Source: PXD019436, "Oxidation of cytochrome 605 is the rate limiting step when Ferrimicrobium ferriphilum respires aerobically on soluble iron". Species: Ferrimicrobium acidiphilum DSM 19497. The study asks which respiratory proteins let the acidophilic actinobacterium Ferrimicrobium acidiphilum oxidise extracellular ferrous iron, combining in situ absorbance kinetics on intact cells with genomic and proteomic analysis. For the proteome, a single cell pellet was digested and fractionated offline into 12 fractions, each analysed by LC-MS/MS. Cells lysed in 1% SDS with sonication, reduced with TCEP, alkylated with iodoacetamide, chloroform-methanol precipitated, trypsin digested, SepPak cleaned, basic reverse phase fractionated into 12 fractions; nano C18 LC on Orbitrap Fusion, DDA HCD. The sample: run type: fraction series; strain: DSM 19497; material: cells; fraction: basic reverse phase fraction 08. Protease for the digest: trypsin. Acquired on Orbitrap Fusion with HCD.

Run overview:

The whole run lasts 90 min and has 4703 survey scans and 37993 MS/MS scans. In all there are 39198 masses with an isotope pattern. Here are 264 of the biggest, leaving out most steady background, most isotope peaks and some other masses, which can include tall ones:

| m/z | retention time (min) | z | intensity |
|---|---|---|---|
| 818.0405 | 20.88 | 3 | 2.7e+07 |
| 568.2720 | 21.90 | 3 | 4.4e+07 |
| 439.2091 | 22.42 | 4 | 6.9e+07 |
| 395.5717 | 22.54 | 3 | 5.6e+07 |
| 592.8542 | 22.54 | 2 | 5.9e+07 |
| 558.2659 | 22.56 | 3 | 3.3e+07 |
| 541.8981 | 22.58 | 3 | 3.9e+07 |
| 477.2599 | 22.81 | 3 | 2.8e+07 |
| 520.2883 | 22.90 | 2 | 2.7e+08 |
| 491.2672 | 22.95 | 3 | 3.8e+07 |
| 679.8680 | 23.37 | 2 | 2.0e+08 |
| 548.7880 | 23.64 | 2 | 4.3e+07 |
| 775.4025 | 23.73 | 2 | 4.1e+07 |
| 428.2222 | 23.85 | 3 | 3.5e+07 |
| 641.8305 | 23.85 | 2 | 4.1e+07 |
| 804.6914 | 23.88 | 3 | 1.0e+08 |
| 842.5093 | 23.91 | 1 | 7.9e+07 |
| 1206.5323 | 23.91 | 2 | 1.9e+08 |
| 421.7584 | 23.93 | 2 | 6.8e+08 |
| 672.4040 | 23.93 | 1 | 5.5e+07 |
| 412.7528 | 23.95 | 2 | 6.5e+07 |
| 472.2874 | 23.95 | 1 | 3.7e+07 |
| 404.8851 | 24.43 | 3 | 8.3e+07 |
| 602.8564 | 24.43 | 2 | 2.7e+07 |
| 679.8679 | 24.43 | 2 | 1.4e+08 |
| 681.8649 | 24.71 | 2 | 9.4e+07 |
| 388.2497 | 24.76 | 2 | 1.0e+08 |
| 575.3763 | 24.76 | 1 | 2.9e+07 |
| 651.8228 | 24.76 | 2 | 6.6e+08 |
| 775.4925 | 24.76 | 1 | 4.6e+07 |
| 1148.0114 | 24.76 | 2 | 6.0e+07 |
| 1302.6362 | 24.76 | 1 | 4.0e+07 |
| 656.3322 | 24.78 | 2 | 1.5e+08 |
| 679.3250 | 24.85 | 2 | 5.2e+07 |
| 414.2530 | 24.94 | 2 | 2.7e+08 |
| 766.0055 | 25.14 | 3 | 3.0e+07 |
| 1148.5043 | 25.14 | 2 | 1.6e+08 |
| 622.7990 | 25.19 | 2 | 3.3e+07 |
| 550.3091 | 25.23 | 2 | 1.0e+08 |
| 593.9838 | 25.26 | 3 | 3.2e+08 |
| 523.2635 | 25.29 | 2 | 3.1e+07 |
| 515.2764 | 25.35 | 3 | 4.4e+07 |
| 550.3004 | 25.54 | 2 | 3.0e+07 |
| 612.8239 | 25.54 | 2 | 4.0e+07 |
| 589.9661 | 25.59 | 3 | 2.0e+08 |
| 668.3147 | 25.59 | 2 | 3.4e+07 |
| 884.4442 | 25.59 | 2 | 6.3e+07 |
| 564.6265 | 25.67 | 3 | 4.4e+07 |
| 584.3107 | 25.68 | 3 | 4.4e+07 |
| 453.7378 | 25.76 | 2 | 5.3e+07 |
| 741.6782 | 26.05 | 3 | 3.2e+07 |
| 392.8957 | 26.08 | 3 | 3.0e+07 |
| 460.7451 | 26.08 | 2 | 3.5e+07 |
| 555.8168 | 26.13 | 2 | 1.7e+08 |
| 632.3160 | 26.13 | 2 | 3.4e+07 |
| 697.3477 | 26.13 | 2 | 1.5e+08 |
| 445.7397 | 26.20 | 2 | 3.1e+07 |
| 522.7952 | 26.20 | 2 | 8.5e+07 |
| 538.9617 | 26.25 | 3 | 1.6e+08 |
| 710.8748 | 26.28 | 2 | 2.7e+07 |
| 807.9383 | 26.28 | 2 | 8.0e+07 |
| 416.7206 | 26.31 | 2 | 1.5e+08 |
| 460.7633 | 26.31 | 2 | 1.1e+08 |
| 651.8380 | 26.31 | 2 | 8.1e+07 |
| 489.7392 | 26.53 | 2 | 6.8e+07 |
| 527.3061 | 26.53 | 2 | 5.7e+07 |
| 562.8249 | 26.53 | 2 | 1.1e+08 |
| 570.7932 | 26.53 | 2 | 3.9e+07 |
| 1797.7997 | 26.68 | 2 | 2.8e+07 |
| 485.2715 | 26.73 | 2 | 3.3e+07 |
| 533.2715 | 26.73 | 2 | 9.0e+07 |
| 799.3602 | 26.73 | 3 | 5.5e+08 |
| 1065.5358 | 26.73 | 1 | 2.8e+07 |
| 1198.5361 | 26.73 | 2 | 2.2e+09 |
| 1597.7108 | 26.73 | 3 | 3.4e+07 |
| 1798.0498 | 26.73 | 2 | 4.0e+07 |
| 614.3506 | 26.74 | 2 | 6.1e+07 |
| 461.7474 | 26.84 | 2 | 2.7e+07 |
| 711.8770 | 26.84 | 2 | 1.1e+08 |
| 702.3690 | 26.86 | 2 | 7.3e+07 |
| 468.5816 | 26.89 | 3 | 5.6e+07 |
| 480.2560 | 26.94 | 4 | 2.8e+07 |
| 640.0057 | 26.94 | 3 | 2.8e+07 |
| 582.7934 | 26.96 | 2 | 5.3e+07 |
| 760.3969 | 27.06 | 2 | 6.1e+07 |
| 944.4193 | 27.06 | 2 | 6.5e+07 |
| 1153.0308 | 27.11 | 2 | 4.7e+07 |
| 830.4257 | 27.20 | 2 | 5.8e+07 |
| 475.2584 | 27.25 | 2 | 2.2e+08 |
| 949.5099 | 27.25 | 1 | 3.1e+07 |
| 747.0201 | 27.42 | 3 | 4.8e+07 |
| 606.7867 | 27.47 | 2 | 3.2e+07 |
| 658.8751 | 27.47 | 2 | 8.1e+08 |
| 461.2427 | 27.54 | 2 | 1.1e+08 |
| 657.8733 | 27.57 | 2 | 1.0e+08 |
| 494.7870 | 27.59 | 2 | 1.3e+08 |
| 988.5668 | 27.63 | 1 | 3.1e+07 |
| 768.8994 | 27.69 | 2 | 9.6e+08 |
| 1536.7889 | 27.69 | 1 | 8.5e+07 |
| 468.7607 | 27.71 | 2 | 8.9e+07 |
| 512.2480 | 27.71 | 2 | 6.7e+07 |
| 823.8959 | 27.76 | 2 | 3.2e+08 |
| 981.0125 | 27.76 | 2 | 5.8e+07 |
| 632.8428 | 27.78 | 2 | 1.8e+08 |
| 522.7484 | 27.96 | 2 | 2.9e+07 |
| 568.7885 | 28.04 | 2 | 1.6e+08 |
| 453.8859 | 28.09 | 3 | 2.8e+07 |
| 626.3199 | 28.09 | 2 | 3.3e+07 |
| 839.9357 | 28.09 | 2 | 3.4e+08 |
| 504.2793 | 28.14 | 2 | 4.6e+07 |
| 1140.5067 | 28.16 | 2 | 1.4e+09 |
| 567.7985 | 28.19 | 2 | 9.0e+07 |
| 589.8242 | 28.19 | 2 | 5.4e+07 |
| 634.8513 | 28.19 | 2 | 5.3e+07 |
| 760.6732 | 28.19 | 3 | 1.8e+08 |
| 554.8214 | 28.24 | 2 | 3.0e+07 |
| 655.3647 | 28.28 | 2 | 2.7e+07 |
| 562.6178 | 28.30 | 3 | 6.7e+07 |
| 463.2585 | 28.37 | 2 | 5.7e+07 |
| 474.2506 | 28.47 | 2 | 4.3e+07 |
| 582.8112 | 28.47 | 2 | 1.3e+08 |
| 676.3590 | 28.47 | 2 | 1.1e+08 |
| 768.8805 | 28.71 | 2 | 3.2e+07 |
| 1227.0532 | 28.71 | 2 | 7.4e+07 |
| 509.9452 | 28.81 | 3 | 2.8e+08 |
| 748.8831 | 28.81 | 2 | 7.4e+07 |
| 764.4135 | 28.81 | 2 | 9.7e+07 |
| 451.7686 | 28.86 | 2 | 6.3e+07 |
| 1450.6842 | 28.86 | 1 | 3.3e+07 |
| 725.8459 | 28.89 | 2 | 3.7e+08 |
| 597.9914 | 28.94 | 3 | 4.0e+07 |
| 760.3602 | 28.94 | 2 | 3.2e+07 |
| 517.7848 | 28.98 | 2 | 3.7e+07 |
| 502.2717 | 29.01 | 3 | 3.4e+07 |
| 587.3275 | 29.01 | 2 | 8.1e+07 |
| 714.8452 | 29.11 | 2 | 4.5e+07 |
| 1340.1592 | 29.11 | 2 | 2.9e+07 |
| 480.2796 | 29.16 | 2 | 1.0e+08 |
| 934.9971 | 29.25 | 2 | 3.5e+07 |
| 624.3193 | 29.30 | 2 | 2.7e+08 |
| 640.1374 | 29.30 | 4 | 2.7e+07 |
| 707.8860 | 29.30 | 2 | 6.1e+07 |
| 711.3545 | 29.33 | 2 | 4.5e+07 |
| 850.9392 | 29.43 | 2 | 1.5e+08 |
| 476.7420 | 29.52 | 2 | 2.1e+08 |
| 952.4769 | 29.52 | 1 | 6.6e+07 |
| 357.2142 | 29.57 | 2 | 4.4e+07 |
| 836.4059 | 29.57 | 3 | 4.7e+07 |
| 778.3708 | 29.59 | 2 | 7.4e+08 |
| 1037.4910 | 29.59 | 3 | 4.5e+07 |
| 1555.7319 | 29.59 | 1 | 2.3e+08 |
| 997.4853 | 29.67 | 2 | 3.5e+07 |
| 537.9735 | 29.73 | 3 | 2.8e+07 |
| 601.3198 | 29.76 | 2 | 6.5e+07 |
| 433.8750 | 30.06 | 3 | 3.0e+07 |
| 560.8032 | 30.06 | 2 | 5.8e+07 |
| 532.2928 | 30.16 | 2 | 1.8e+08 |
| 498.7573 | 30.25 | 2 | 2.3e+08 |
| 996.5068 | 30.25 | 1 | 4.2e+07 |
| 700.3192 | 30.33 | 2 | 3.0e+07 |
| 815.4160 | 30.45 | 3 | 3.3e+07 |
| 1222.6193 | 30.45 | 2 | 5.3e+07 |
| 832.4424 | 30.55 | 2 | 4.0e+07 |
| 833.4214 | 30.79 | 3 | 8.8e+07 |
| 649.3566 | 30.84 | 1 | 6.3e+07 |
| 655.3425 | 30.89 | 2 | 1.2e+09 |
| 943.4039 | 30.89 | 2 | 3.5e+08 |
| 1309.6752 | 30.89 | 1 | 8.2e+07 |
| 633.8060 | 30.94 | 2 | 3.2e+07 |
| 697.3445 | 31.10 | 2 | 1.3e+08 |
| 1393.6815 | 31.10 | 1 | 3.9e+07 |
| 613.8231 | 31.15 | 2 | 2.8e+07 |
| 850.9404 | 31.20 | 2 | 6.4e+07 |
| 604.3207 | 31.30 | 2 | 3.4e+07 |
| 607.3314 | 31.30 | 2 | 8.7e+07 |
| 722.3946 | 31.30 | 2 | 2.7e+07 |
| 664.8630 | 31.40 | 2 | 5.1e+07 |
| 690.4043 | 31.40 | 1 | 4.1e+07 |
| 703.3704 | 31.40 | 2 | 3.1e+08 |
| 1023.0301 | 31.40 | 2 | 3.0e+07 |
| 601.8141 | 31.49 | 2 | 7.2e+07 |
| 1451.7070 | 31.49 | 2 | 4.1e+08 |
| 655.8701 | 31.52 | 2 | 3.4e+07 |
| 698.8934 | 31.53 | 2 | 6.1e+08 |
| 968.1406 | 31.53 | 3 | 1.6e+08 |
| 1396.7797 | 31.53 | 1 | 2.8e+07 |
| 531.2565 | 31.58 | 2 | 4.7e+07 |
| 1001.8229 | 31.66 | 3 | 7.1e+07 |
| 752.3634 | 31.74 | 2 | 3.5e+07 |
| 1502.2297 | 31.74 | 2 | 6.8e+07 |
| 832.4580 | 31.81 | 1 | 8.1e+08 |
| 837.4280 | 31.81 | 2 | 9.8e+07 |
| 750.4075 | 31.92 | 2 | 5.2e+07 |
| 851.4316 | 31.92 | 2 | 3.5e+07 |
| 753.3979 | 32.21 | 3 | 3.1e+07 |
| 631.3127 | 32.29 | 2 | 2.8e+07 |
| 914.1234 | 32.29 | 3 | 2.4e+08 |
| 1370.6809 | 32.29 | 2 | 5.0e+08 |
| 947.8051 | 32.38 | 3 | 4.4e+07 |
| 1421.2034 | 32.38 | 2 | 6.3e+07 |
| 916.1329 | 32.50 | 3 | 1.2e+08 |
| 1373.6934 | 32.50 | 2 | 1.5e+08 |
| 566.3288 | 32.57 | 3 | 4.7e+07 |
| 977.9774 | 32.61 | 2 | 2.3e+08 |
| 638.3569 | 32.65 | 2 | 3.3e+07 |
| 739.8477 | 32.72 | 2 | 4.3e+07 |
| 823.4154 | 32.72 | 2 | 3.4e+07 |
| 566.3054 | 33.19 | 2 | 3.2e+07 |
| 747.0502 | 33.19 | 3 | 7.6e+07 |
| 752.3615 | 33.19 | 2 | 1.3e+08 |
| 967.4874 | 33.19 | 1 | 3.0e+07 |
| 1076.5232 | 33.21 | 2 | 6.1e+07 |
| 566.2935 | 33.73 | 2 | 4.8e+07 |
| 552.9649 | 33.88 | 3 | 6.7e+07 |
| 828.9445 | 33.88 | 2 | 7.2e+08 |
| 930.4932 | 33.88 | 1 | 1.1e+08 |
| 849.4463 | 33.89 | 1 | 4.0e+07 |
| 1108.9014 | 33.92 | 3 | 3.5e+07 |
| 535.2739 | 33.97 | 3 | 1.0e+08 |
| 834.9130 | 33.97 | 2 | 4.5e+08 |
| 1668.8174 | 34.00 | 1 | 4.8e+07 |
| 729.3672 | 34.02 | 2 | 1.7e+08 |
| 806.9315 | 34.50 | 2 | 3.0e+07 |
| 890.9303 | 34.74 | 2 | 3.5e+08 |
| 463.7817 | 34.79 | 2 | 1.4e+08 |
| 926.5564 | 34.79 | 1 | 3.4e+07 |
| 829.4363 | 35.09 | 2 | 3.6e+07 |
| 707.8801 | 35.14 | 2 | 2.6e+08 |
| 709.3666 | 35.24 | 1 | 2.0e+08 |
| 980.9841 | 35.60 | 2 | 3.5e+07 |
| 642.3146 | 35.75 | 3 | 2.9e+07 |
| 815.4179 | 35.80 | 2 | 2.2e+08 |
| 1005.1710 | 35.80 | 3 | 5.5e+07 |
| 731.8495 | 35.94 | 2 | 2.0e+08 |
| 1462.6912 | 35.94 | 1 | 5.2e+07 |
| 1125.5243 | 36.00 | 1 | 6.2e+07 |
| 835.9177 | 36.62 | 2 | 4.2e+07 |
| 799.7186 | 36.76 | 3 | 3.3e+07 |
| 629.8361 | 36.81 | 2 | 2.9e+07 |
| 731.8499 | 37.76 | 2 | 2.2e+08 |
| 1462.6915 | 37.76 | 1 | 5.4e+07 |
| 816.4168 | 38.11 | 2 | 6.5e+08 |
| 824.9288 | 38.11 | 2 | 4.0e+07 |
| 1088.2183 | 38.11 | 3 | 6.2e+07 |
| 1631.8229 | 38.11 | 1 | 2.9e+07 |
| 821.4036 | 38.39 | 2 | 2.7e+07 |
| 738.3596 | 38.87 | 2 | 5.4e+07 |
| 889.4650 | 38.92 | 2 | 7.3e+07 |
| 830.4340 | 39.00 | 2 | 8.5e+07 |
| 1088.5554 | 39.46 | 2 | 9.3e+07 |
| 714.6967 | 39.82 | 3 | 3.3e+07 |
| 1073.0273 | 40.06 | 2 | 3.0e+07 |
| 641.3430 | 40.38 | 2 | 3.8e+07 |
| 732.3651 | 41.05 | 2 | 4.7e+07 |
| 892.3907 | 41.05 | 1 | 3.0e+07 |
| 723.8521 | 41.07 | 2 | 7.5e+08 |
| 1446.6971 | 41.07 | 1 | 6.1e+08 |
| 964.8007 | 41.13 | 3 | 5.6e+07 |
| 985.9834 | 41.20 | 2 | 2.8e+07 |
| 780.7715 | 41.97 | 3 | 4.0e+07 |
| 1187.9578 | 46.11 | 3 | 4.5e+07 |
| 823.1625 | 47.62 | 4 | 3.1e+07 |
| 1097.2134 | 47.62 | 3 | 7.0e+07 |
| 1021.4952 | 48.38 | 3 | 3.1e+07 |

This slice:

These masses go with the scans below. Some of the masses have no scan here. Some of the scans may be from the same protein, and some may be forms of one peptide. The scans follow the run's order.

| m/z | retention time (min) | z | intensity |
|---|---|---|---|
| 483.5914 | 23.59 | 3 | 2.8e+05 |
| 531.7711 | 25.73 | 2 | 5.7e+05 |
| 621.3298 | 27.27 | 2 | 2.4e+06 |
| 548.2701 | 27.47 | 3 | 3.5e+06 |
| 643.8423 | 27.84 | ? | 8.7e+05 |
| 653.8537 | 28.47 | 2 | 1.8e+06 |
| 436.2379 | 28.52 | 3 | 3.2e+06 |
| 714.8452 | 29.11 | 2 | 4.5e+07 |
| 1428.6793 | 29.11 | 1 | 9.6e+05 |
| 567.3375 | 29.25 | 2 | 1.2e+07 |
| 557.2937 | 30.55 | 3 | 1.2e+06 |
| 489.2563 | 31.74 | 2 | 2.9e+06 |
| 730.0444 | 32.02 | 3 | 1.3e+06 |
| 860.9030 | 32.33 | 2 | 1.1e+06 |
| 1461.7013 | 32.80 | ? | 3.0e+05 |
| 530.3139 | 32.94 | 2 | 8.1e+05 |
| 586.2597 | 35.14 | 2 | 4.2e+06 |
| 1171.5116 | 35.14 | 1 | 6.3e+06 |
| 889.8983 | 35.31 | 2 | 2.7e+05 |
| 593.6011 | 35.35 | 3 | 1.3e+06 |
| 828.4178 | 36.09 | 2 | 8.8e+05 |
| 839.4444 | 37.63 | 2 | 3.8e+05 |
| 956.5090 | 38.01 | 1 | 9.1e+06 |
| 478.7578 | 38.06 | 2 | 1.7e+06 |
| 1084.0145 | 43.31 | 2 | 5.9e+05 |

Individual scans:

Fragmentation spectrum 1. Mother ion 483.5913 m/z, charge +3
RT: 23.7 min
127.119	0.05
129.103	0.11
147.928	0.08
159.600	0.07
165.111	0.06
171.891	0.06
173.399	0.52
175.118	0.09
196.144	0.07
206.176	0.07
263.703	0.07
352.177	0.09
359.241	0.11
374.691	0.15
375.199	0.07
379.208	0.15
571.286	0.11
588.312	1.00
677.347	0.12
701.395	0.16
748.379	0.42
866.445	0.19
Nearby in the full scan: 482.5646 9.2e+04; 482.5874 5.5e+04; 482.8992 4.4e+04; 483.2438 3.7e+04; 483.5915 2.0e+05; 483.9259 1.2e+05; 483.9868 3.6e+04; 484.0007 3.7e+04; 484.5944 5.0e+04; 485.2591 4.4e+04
Labelled peaks:
175.12 → y1
359.24 → y3
588.31 → y5
701.40 → y6
379.21 → b3
677.35 → b6
748.38 → b7
374.69 → b7 2+
571.29 → y5-NH3
Match: LHQPSNAINDALR, 99%

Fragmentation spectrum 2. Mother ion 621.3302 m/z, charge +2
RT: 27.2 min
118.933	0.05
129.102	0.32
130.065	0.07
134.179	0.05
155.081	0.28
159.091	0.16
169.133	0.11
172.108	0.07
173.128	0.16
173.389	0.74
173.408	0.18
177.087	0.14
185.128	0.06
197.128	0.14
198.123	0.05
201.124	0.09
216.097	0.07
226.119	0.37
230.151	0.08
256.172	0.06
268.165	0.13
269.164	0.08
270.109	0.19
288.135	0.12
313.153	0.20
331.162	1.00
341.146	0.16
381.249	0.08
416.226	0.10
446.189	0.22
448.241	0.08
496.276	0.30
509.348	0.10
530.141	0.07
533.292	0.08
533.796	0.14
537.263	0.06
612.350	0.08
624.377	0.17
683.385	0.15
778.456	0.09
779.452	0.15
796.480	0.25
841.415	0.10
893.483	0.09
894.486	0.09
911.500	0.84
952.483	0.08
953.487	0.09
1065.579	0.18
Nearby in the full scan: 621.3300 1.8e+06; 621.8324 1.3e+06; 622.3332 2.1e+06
Labelled peaks:
177.09 → y2
331.16 → y4
446.19 → y5
288.14 → b2
416.23 → b3
612.35 → b5
683.39 → b6
796.48 → b7
911.50 → b8
1065.58 → b10
533.29 → b10 2+
216.10 → y3-H2O
313.15 → y4-H2O
778.46 → b7-H2O
779.45 → b7-NH3
893.48 → b8-H2O
894.49 → b8-NH3
155.08 → int. PG
169.13 → int. PV-CO
185.13 → int. AI
197.13 → int. PV
226.12 → int. PGA
230.15 → int. TK
268.17 → int. PVA
270.11 → int. DPG
341.15 → int. DPGA
381.25 → int. PVAI
496.28 → int. PVAID
159.09 → imm(W)
Match: WTKPVAIDPGAS, 99%

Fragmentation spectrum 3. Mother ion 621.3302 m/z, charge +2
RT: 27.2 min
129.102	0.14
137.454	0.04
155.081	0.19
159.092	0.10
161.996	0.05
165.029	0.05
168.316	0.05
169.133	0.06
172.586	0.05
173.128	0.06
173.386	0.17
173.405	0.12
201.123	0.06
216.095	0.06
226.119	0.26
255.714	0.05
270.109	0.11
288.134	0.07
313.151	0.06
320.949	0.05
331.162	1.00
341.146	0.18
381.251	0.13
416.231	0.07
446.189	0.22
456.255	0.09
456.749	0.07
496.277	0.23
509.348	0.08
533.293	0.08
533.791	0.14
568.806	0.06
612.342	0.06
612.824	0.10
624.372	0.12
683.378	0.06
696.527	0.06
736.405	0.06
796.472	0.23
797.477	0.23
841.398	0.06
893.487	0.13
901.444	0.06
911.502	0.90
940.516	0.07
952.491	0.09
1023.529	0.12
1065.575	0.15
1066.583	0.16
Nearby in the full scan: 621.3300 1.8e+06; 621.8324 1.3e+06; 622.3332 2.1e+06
The same precursor as scan 2 and at about the same time. Shared peaks include scan 2's b5, b6, b7, b8, b10, b10 2+, y4 and y5.
Labelled peaks:
331.16 → y4
446.19 → y5
288.13 → b2
416.23 → b3
612.34 → b5
683.38 → b6
796.47 → b7
911.50 → b8
456.26 → b8 2+
1065.58 → b10
533.29 → b10 2+
568.81 → b11 2+
216.10 → y3-H2O
313.15 → y4-H2O
893.49 → b8-H2O
612.82 → parent-NH3 2+
155.08 → int. PG
226.12 → int. PGA
270.11 → int. DPG
341.15 → int. DPGA
381.25 → int. PVAI
496.28 → int. PVAID
159.09 → imm(W)
797.48 → b7 isotope
1066.58 → b10 isotope
Match: WTKPVAIDPGAS, 99%

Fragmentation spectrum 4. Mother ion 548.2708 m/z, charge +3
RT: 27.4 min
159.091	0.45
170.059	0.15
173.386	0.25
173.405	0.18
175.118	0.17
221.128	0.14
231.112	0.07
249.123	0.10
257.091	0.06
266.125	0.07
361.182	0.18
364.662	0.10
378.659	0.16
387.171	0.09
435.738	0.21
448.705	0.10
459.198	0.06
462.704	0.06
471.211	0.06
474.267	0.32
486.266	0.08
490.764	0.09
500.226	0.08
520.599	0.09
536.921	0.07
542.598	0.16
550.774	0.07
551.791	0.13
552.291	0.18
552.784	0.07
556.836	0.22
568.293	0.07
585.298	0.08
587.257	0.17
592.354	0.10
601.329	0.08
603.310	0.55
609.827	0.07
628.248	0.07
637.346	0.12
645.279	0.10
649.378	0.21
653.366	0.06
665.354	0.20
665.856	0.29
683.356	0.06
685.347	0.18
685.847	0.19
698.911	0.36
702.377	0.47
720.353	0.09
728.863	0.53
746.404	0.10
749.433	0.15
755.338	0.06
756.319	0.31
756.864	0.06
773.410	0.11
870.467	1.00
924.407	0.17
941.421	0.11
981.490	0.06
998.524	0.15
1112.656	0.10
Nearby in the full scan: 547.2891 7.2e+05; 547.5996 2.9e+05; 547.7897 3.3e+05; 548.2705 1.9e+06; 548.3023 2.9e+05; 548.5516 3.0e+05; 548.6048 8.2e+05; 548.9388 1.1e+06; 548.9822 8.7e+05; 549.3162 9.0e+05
Labelled peaks:
175.12 → y1
361.18 → y3
474.27 → y4
603.31 → y5
702.38 → y6
773.41 → y7
870.47 → y8
435.74 → y8 2+
998.52 → y9
568.29 → y10 2+
685.35 → y12 2+
728.86 → y13 2+
645.28 → b5
387.17 → b6 2+
941.42 → b8
471.21 → b8 2+
585.30 → y5-H2O
981.49 → y9-NH3
490.76 → y9-H2O 2+
720.35 → y13-NH3 2+
378.66 → b6-NH3 2+
924.41 → b8-NH3
462.70 → b8-NH3 2+
542.60 → parent-NH3 3+
266.13 → int. HQ
459.20 → int. SYAH
500.23 → int. YAHQ
159.09 → imm(W)
685.85 → y12 2+ isotope
Match: WSYAHQPAVELADR, 99%

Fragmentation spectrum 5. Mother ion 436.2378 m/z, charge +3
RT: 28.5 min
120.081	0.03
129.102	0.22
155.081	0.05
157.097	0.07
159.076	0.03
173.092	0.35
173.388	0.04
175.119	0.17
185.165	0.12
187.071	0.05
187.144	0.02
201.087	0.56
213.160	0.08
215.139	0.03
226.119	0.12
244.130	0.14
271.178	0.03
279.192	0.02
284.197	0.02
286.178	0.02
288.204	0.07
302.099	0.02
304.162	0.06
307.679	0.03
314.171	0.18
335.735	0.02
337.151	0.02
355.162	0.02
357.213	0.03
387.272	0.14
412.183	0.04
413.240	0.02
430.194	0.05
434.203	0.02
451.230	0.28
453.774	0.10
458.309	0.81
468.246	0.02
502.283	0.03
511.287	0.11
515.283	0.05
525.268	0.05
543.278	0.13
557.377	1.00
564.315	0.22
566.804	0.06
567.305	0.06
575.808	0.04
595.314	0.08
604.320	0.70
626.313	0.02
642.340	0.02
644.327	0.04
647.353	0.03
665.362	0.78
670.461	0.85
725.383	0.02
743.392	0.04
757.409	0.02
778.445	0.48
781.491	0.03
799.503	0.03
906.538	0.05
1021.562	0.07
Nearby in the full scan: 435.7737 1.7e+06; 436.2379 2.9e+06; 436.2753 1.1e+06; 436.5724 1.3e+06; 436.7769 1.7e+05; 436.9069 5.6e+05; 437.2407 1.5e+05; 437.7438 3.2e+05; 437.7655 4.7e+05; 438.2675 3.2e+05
Labelled peaks:
175.12 → y1
304.16 → y2
451.23 → y3
226.12 → y3 2+
564.32 → y4
665.36 → y5
778.45 → y6
906.54 → y7
453.77 → y7 2+
1021.56 → y8
511.29 → y8 2+
575.81 → y9 2+
604.32 → y10 2+
157.10 → b2
642.34 → b6
743.39 → b7
566.80 → b10 2+
434.20 → y3-NH3
647.35 → y5-H2O
595.31 → y10-H2O 2+
725.38 → b7-H2O
129.10 → a2
159.08 → int. GE-CO
187.07 → int. GE
187.14 → int. IT-CO
215.14 → int. IT
244.13 → int. DK
302.10 → int. GED
357.21 → int. DKI
430.19 → int. GEDK
120.08 → imm(F)
567.31 → b10 2+ isotope
Match: VGEDKITLFER, 99%
Likely also present: AEIVAVLR/2 at m/z 435.77, with b2 201.09, y2 288.20, b3 314.17, y3 387.27, b4 413.24, y4 458.31, y5 557.38, y6 670.46, y7 799.50

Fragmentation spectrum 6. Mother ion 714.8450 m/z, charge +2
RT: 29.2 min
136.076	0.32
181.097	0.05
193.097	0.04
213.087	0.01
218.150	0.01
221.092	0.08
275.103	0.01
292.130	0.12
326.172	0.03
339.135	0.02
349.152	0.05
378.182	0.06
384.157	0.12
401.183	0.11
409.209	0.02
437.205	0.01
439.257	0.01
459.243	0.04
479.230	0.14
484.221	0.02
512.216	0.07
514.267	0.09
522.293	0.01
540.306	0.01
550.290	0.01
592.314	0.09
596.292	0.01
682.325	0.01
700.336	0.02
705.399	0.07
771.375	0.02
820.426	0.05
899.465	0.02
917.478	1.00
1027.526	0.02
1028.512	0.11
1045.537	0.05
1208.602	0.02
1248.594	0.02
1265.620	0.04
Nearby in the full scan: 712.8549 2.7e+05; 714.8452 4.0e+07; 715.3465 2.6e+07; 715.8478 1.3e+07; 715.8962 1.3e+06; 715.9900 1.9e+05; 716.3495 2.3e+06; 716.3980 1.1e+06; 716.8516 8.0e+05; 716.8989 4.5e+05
Labelled peaks:
218.15 → y2
378.18 → y3
479.23 → y4
592.31 → y5
705.40 → y6
820.43 → y7
917.48 → y8
459.24 → y8 2+
1045.54 → y9
1208.60 → y10
1265.62 → y11
221.09 → b2
384.16 → b3
512.22 → b4
899.47 → y8-H2O
1027.53 → y9-H2O
1028.51 → y9-NH3
514.27 → y9-H2O 2+
596.29 → y10-NH3 2+
1248.59 → y11-NH3
193.10 → a2
484.22 → a4
213.09 → int. PD
292.13 → int. YQ
326.17 → int. PDI
349.15 → int. GYQ
439.26 → int. PDII
540.31 → int. PDIIT
700.34 → int. PDIITC(+57.02)
136.08 → imm(Y)
Match: YGYQPDIITC(+57.02)AK, 99%

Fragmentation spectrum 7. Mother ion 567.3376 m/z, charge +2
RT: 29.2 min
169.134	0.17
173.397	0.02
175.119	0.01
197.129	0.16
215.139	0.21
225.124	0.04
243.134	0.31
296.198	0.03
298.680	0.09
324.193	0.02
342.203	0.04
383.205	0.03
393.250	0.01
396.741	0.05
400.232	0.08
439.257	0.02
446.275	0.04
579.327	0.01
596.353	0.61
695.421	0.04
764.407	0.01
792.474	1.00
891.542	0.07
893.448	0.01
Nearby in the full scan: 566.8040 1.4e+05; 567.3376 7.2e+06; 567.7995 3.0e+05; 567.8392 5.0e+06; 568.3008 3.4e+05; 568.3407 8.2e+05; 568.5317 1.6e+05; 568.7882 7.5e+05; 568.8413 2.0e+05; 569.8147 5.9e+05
Labelled peaks:
175.12 → y1
400.23 → y3
596.35 → y5
298.68 → y5 2+
695.42 → y6
792.47 → y7
396.74 → y7 2+
891.54 → y8
446.28 → y8 2+
243.13 → b2
342.20 → b3
439.26 → b4
383.21 → y3-NH3
579.33 → y5-NH3
225.12 → b2-H2O
324.19 → b3-H2O
215.14 → a2
169.13 → int. VP-CO
197.13 → int. VP
296.20 → int. VPV
393.25 → int. VPVP
Match: EIVPVPVPQR, 99%

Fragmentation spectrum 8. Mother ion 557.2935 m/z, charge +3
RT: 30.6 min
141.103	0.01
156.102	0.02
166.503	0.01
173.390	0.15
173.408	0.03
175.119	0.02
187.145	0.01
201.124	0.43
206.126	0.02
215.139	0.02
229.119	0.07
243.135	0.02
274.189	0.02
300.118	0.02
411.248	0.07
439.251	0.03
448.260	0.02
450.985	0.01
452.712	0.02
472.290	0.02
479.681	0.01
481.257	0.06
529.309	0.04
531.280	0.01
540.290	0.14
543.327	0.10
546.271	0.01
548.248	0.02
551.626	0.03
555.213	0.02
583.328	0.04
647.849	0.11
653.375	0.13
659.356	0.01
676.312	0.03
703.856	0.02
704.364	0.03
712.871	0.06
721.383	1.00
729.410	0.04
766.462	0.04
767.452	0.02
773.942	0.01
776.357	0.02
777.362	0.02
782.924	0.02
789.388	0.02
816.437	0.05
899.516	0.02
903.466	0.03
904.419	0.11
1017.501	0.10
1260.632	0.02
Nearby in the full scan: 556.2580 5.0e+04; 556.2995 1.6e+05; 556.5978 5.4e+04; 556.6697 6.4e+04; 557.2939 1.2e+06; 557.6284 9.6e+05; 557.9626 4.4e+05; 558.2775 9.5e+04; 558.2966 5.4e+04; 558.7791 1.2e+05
Labelled peaks:
175.12 → y1
274.19 → y2
411.25 → y3
206.13 → y3 2+
540.29 → y4
653.38 → y5
766.46 → y6
583.33 → y9 2+
647.85 → y10 2+
721.38 → y11 2+
481.26 → y11 3+
229.12 → b2
776.36 → b6
904.42 → b7
452.71 → b7 2+
1017.50 → b8
439.25 → y7-NH3 2+
712.87 → y11-NH3 2+
201.12 → a2
215.14 → int. LE-CO
243.14 → int. LE
548.25 → int. FERD
Match: DIFERDQLLEHVR, 99%

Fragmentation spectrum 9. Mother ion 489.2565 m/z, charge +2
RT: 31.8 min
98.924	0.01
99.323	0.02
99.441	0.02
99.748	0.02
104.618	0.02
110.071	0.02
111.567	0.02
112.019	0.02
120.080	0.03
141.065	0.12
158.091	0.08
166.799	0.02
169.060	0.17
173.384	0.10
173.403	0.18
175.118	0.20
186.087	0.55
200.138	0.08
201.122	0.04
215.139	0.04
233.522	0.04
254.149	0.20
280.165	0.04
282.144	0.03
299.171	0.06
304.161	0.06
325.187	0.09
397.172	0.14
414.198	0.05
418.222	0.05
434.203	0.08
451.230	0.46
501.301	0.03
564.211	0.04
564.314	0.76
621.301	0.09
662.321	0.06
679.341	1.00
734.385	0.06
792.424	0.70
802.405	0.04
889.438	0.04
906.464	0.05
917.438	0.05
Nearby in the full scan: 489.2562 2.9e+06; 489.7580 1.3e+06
Labelled peaks:
175.12 → y1
304.16 → y2
451.23 → y3
564.31 → y4
679.34 → y5
792.42 → y6
906.46 → y7
186.09 → b2
299.17 → b3
414.20 → b4
434.20 → y3-NH3
889.44 → y7-NH3
169.06 → b2-NH3
282.14 → b3-NH3
397.17 → b4-NH3
158.09 → a2
120.08 → imm(F)
Match: ANLDIFER, 99%

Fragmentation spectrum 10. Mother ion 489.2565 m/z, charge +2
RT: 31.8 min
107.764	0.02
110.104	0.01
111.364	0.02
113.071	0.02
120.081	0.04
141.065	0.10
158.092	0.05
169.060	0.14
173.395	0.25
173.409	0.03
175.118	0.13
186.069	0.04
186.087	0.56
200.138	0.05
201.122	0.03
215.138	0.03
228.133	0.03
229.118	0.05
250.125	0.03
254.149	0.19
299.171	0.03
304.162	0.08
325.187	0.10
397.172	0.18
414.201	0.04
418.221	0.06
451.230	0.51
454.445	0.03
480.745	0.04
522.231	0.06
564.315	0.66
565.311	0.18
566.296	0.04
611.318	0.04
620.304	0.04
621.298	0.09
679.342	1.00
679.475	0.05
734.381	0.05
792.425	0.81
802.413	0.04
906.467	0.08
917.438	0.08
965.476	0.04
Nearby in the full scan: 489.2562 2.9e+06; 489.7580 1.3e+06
The same precursor as scan 9 and at about the same time. Shared peaks include that scan's b4, y1, y2, y3, y4, y5, y6 and y7.
Labelled peaks:
175.12 → y1
304.16 → y2
451.23 → y3
564.32 → y4
679.34 → y5
792.43 → y6
906.47 → y7
186.09 → b2
299.17 → b3
414.20 → b4
169.06 → b2-NH3
397.17 → b4-NH3
158.09 → a2
480.75 → parent-NH3 2+
200.14 → int. NL-CO
201.12 → int. LD-CO
228.13 → int. NL
229.12 → int. LD
120.08 → imm(F)
Match: ANLDIFER, 99%

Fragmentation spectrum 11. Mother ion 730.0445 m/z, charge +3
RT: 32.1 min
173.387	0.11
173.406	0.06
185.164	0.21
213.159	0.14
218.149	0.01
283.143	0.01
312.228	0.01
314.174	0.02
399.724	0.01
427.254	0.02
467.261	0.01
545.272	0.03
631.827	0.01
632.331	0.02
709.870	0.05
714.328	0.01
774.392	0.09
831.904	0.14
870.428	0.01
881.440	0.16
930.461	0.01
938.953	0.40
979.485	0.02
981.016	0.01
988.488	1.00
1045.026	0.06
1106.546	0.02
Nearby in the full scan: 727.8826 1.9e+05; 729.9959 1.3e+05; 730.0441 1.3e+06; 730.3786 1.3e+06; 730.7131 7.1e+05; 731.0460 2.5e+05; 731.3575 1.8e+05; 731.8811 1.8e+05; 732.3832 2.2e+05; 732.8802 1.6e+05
Labelled peaks:
218.15 → y2
1106.55 → y10
631.83 → y11 2+
709.87 → y13 2+
774.39 → y14 2+
831.90 → y15 2+
881.44 → y16 2+
938.95 → y17 2+
988.49 → y18 2+
1045.03 → y19 2+
213.16 → b2
312.23 → b3
427.25 → b4
979.49 → y18-H2O 2+
185.16 → a2
314.17 → int. VDV
632.33 → y11 2+ isotope
Match: VIVDVDEGVRPETTMESLAK, 99%

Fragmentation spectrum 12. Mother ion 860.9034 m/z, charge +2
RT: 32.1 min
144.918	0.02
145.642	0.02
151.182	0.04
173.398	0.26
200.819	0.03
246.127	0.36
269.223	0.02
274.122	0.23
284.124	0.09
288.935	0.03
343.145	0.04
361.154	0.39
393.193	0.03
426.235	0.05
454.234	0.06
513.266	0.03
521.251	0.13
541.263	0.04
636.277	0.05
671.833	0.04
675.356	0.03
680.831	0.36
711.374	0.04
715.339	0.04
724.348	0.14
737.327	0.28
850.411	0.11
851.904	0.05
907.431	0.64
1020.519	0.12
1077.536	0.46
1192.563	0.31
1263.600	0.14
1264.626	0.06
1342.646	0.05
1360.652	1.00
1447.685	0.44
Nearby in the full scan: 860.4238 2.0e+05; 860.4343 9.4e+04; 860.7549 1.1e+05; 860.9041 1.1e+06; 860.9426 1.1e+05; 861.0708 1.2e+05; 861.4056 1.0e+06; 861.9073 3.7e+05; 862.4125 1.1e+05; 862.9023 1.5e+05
Labelled peaks:
393.19 → y3
521.25 → y4
636.28 → y5
737.33 → y6
850.41 → y7
907.43 → y8
1020.52 → y9
1077.54 → y10
1192.56 → y11
1263.60 → y12
1360.65 → y13
680.83 → y13 2+
1447.69 → y14
724.35 → y14 2+
274.12 → b2
361.15 → b3
1342.65 → y13-H2O
715.34 → y14-H2O 2+
343.15 → b3-H2O
246.13 → a2
851.90 → parent-H2O 2+
284.12 → int. PAD
454.23 → int. PADGL
Match: C(+57.02)LSPADGLGITDQSMR, 99%

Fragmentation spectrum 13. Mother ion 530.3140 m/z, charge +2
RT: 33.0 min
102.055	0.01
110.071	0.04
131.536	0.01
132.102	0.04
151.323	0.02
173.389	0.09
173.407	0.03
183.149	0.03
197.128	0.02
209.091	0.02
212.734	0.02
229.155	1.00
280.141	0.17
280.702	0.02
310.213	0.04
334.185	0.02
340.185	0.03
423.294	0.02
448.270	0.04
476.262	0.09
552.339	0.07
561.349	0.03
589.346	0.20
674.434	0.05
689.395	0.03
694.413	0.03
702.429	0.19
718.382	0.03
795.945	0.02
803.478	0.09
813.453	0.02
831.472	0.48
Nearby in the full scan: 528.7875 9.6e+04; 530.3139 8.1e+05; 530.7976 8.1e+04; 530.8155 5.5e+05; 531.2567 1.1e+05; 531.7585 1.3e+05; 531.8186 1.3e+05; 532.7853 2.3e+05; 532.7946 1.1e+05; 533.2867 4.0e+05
Labelled peaks:
132.10 → y1
229.16 → y2
280.14 → b3
476.26 → b5
589.35 → b6
702.43 → b7
831.47 → b8
340.19 → y3-H2O
448.27 → a5
561.35 → a6
674.43 → a7
803.48 → a8
197.13 → int. PV
310.21 → int. PVL
334.19 → int. HPV
423.29 → int. PVLL
552.34 → int. PVLLE
102.06 → imm(E)
110.07 → imm(H)
Match: AAHPVLLEPI, 99%

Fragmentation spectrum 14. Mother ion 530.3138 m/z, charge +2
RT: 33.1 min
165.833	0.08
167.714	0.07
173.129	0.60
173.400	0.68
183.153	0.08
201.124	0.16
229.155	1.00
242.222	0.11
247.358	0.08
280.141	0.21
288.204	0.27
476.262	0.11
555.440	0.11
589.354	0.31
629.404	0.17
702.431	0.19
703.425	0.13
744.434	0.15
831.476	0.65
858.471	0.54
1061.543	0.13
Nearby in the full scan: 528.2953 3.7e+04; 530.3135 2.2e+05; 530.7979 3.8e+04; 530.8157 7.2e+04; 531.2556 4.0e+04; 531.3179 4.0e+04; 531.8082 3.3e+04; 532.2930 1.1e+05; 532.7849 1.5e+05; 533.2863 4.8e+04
The same precursor as scan 13 and at about the same time. The peaks in common include that scan's b3, b5, b7, b8 and y2.
Labelled peaks:
229.16 → y2
280.14 → b3
476.26 → b5
702.43 → b7
831.48 → b8
Match: AAHPVLLEPI, 99%

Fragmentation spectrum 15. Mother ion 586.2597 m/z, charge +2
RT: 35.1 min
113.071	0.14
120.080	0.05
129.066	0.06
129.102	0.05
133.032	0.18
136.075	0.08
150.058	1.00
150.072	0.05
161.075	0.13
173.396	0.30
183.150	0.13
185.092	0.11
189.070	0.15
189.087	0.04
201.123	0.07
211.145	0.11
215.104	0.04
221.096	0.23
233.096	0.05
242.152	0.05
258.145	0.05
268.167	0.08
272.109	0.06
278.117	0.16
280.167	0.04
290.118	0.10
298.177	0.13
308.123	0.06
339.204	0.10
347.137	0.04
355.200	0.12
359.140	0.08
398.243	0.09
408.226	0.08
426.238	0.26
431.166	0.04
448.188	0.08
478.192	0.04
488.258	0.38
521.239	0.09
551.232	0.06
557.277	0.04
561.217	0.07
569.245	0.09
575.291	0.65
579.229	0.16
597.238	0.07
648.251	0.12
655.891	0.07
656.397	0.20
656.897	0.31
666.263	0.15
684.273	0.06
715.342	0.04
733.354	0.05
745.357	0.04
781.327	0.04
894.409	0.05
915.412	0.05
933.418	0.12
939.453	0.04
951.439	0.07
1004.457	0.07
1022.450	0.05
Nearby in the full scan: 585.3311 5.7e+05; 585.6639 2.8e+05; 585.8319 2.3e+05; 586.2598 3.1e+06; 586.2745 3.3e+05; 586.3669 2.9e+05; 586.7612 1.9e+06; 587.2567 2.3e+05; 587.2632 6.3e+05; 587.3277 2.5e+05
Labelled peaks:
150.06 → y1
221.10 → y2
278.12 → y3
488.26 → y5
575.29 → y6
189.07 → b2
290.12 → b3
597.24 → b6
684.27 → b7
781.33 → b8
894.41 → b9
951.44 → b10
1022.45 → b11
557.28 → y6-H2O
272.11 → b3-H2O
359.14 → b4-H2O
579.23 → b6-H2O
666.26 → b7-H2O
933.42 → b10-H2O
1004.46 → b11-H2O
161.08 → a2
569.25 → a6
129.07 → int. GA
183.15 → int. PI-CO
185.09 → int. SP
189.09 → int. TS
211.15 → int. PI
233.10 → int. MT
242.15 → int. IGA
268.17 → int. PIG
280.17 → int. SPI-H2O
298.18 → int. SPI
308.12 → int. SGY
339.20 → int. PIGA
355.20 → int. SPIG
136.08 → imm(Y)
Match: GMTSGYSPIGAM, 99%

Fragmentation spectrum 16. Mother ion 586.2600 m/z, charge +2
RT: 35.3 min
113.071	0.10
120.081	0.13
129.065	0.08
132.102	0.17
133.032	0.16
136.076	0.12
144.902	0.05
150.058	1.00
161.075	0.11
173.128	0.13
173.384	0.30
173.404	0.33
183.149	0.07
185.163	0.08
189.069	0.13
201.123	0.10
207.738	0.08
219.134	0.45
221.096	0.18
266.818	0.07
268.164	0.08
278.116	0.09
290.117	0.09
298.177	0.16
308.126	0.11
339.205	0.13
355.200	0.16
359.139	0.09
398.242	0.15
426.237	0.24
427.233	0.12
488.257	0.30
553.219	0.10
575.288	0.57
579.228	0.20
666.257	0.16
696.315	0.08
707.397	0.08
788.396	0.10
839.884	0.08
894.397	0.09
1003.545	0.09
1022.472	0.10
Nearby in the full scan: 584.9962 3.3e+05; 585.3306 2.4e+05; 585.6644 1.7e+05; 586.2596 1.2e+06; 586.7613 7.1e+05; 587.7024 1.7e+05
Same precursor as scan 15 and at about the same time. Recurring here: that scan's b3, b9, b11, y1, y2, y3, y5 and y6.
Labelled peaks:
150.06 → y1
221.10 → y2
278.12 → y3
488.26 → y5
575.29 → y6
189.07 → b2
290.12 → b3
894.40 → b9
1022.47 → b11
359.14 → b4-H2O
579.23 → b6-H2O
666.26 → b7-H2O
161.08 → a2
129.07 → int. GA
268.16 → int. PIG
298.18 → int. SPI
308.13 → int. SGY
339.21 → int. PIGA
355.20 → int. SPIG
136.08 → imm(Y)
Match: GMTSGYSPIGAM, 99%

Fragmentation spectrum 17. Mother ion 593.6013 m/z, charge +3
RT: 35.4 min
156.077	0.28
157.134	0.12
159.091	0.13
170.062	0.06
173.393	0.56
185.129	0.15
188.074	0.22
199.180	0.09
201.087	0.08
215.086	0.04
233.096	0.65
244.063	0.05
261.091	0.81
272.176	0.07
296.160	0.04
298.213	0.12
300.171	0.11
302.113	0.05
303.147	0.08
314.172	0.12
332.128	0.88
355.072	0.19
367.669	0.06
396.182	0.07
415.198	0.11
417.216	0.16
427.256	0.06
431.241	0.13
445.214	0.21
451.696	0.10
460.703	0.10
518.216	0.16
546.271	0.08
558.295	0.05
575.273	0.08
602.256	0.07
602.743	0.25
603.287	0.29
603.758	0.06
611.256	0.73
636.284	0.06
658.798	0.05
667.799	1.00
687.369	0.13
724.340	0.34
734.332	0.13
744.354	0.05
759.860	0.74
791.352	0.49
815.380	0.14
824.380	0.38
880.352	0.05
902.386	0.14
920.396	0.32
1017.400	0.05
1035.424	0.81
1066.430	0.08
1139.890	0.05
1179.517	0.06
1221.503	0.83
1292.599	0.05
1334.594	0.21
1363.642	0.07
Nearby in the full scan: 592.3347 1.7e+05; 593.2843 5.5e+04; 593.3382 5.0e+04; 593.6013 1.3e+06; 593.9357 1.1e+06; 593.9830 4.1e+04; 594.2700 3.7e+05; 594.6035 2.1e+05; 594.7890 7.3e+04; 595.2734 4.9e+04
Labelled peaks:
156.08 → y1
303.15 → y2
431.24 → y3
546.27 → y4
603.29 → y5
734.33 → y6
367.67 → y6 2+
791.35 → y7
396.18 → y7 2+
920.40 → y8
460.70 → y8 2+
1035.42 → y9
518.22 → y9 2+
1221.50 → y10
611.26 → y10 2+
1334.59 → y11
667.80 → y11 2+
724.34 → y12 2+
759.86 → y13 2+
824.38 → y14 2+
261.09 → b2
332.13 → b3
445.21 → b4
558.30 → b5
902.39 → y8-H2O
451.70 → y8-H2O 2+
602.26 → y10-H2O 2+
602.74 → y10-NH3 2+
658.80 → y11-H2O 2+
815.38 → y14-H2O 2+
233.10 → a2
417.22 → a4
157.13 → int. AI-CO
185.13 → int. AI
201.09 → int. EA
272.18 → int. IW-CO
296.16 → int. EAI-H2O
298.21 → int. AII
300.17 → int. IW
302.11 → int. WD
314.17 → int. EAI
415.20 → int. IWD
427.26 → int. EAII
159.09 → imm(W)
Match: MEAIIWDEGMGDKFH, 99%

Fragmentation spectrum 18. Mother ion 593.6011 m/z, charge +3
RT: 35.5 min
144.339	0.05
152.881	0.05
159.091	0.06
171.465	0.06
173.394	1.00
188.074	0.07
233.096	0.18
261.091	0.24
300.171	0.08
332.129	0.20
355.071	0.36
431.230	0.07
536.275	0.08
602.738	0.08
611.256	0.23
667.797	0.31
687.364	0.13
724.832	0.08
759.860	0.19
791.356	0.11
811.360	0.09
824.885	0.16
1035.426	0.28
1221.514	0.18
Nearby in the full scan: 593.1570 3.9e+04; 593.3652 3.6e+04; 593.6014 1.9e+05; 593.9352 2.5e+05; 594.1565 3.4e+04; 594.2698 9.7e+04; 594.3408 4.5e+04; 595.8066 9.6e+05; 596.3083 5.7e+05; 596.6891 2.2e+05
The same precursor as scan 17 and at about the same time. Recurring here: that scan's b2, b3, y7, y9, y10, y10 2+, y11 2+ and y13 2+.
Labelled peaks:
791.36 → y7
1035.43 → y9
1221.51 → y10
611.26 → y10 2+
667.80 → y11 2+
759.86 → y13 2+
261.09 → b2
332.13 → b3
602.74 → y10-NH3 2+
233.10 → a2
300.17 → int. IW
159.09 → imm(W)
Match: MEAIIWDEGMGDKFH, 90%

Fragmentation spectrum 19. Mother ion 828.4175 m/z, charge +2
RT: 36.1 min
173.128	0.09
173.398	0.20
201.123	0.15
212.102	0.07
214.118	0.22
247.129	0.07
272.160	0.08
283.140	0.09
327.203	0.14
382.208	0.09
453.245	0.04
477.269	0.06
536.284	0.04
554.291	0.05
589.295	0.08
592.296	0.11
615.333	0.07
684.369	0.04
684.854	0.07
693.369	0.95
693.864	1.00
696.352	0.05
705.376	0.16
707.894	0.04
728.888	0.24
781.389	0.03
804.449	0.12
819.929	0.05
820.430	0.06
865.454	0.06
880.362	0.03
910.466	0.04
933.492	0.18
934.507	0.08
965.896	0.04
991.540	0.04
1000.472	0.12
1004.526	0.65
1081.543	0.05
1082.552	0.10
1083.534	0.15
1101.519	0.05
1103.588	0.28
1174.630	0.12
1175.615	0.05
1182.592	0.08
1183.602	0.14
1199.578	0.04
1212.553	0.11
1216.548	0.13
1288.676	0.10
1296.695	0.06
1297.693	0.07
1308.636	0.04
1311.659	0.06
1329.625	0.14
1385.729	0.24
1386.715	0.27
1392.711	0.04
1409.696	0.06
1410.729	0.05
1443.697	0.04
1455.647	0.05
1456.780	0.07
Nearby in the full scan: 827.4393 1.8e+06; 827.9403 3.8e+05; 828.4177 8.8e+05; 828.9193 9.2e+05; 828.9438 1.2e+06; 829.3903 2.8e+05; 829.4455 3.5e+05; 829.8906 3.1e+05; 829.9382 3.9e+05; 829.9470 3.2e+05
Labelled peaks:
247.13 → y2
1000.47 → y9
1101.52 → y10
1216.55 → y11
1329.63 → y12
214.12 → b2
327.20 → b3
1409.70 → b13
696.35 → b13-H2O 2+
Match: VNIIDTPGHVDFTVE, 90%

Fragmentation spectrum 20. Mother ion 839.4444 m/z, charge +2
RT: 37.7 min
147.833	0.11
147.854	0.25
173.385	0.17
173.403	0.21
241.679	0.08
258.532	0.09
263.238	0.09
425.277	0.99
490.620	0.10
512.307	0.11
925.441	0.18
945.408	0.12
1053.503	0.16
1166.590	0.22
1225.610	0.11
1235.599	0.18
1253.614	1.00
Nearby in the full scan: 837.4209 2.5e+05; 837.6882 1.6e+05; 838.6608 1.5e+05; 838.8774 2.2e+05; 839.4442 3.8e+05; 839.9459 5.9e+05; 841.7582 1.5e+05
Labelled peaks:
425.28 → y4
512.31 → y5
925.44 → b9
1053.50 → b10
1166.59 → b11
1253.61 → b12
1235.60 → b12-H2O
Match: ADDRGDPVVQLSPPLV, 90%

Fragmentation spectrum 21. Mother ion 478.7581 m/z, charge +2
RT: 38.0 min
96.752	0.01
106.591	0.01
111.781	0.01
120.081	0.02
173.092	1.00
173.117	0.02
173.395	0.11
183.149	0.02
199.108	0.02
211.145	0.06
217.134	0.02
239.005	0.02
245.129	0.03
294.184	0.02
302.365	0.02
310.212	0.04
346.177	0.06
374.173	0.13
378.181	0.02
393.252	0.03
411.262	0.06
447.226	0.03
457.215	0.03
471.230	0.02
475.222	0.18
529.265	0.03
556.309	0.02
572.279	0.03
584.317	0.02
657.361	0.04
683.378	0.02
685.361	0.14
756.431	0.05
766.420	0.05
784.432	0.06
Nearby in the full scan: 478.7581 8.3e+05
Labelled peaks:
173.09 → y2
199.11 → b2
346.18 → b3
475.22 → b4
572.28 → b5
685.36 → b6
784.43 → b7
457.22 → b4-H2O
766.42 → b7-H2O
447.23 → a4
657.36 → a6
756.43 → a7
183.15 → int. PL-CO
211.15 → int. PL
217.13 → int. PF-CO
245.13 → int. PF
310.21 → int. PLV
374.17 → int. PFE
471.23 → int. PFEP
683.38 → int. PFEPLV
120.08 → imm(F)
Match: TPFEPLVPG, 99%

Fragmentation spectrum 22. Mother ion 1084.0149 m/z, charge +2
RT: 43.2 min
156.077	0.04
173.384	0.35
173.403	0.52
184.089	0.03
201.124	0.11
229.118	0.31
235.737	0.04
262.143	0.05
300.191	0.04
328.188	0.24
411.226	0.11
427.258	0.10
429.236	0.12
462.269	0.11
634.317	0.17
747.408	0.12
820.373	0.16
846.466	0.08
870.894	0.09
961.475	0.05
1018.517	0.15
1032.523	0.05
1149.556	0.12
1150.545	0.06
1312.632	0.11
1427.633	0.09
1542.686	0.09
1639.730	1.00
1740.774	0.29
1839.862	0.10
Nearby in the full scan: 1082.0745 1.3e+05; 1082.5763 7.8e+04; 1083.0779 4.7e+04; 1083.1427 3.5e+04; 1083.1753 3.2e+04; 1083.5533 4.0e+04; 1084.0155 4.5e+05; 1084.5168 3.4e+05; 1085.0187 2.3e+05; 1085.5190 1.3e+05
Labelled peaks:
462.27 → y4
634.32 → y6
747.41 → y7
846.47 → y8
1018.52 → y10
1149.56 → y11
1312.63 → y12
1427.63 → y13
1542.69 → y14
1639.73 → y15
820.37 → y15 2+
1740.77 → y16
870.89 → y16 2+
1839.86 → y17
229.12 → b2
328.19 → b3
427.26 → b4
201.12 → a2
300.19 → a3
429.24 → int. EVVT
Match: VEVVTPDDYMGDVIGDLSSR, 99%

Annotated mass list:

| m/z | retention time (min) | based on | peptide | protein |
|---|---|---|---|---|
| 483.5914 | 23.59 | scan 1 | LHQPSNAINDALR | Probable acetyl-CoA acetyltransferase (A0A0D8FTW0) |
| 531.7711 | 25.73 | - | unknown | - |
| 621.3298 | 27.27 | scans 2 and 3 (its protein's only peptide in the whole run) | WTKPVAIDPGAS | Outer membrane protein assembly factor BamB (A0A0D8FPZ5) (rests on one peptide) |
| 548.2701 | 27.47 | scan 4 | WSYAHQPAVELADR | bioK1 |
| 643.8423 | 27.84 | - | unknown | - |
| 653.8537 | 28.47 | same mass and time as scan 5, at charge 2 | VGEDKITLFER | ccr |
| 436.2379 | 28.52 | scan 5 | VGEDKITLFER | ccr |
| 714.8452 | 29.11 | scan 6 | YGYQPDIITC(+57.02)AK | bioK1 |
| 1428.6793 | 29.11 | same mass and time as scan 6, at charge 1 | YGYQPDIITC(+57.02)AK | bioK1 |
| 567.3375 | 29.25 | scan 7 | EIVPVPVPQR | Probable acetyl-CoA acetyltransferase (A0A0D8FTW0) |
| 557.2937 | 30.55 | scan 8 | DIFERDQLLEHVR | bioK1 |
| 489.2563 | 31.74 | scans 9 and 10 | ANLDIFER | bioK1 |
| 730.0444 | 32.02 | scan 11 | VIVDVDEGVRPETTMESLAK | Probable acetyl-CoA acetyltransferase (A0A0D8FTW0) |
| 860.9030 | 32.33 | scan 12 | C(+57.02)LSPADGLGITDQSMR | ccr |
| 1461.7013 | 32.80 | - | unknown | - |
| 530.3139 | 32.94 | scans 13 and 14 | AAHPVLLEPI | fusA2 |
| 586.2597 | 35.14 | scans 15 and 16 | GMTSGYSPIGAM | bioK1 |
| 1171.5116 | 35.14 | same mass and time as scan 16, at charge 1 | GMTSGYSPIGAM | bioK1 |
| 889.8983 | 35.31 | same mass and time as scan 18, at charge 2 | MEAIIWDEGMGDKFH | fusA2 |
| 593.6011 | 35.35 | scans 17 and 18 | MEAIIWDEGMGDKFH | fusA2 |
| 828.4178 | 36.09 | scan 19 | VNIIDTPGHVDFTVE | fusA2 |
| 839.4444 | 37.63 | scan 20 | ADDRGDPVVQLSPPLV | bioK1 |
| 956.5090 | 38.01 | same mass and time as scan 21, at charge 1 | TPFEPLVPG | bioK1 |
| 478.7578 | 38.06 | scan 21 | TPFEPLVPG | bioK1 |
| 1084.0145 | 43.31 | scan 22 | VEVVTPDDYMGDVIGDLSSR | fusA2 |

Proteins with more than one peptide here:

- Scans 1, 7 and 11: 3 peptides of Probable acetyl-CoA acetyltransferase (FEAC_16510, A0A0D8FTW0). These scans cover residues 198-207, 212-231 and 290-302 of its 393 residues.
- Scans 4, 6, 8, 9, 10, 15, 16, 20 and 21: 7 peptides of L-lysine--8-amino-7-oxononanoate transaminase (bioK1, A0A0D8FYE0). These scans cover residues 84-97, 166-174, 272-295, 330-345 and 414-429 of its 453 residues.
- Scans 5 and 12: 2 peptides of Crotonyl-CoA reductase (ccr, A0A0D8FTF6). These scans cover residues 417-432 and 435-445 of its 454 residues.
- Scans 13, 14, 17, 18, 19 and 22: 4 peptides of Elongation factor G (fusA2, A0A0D8FXL9). These scans cover residues 79-93, 183-197, 597-606 and 609-628 of its 695 residues.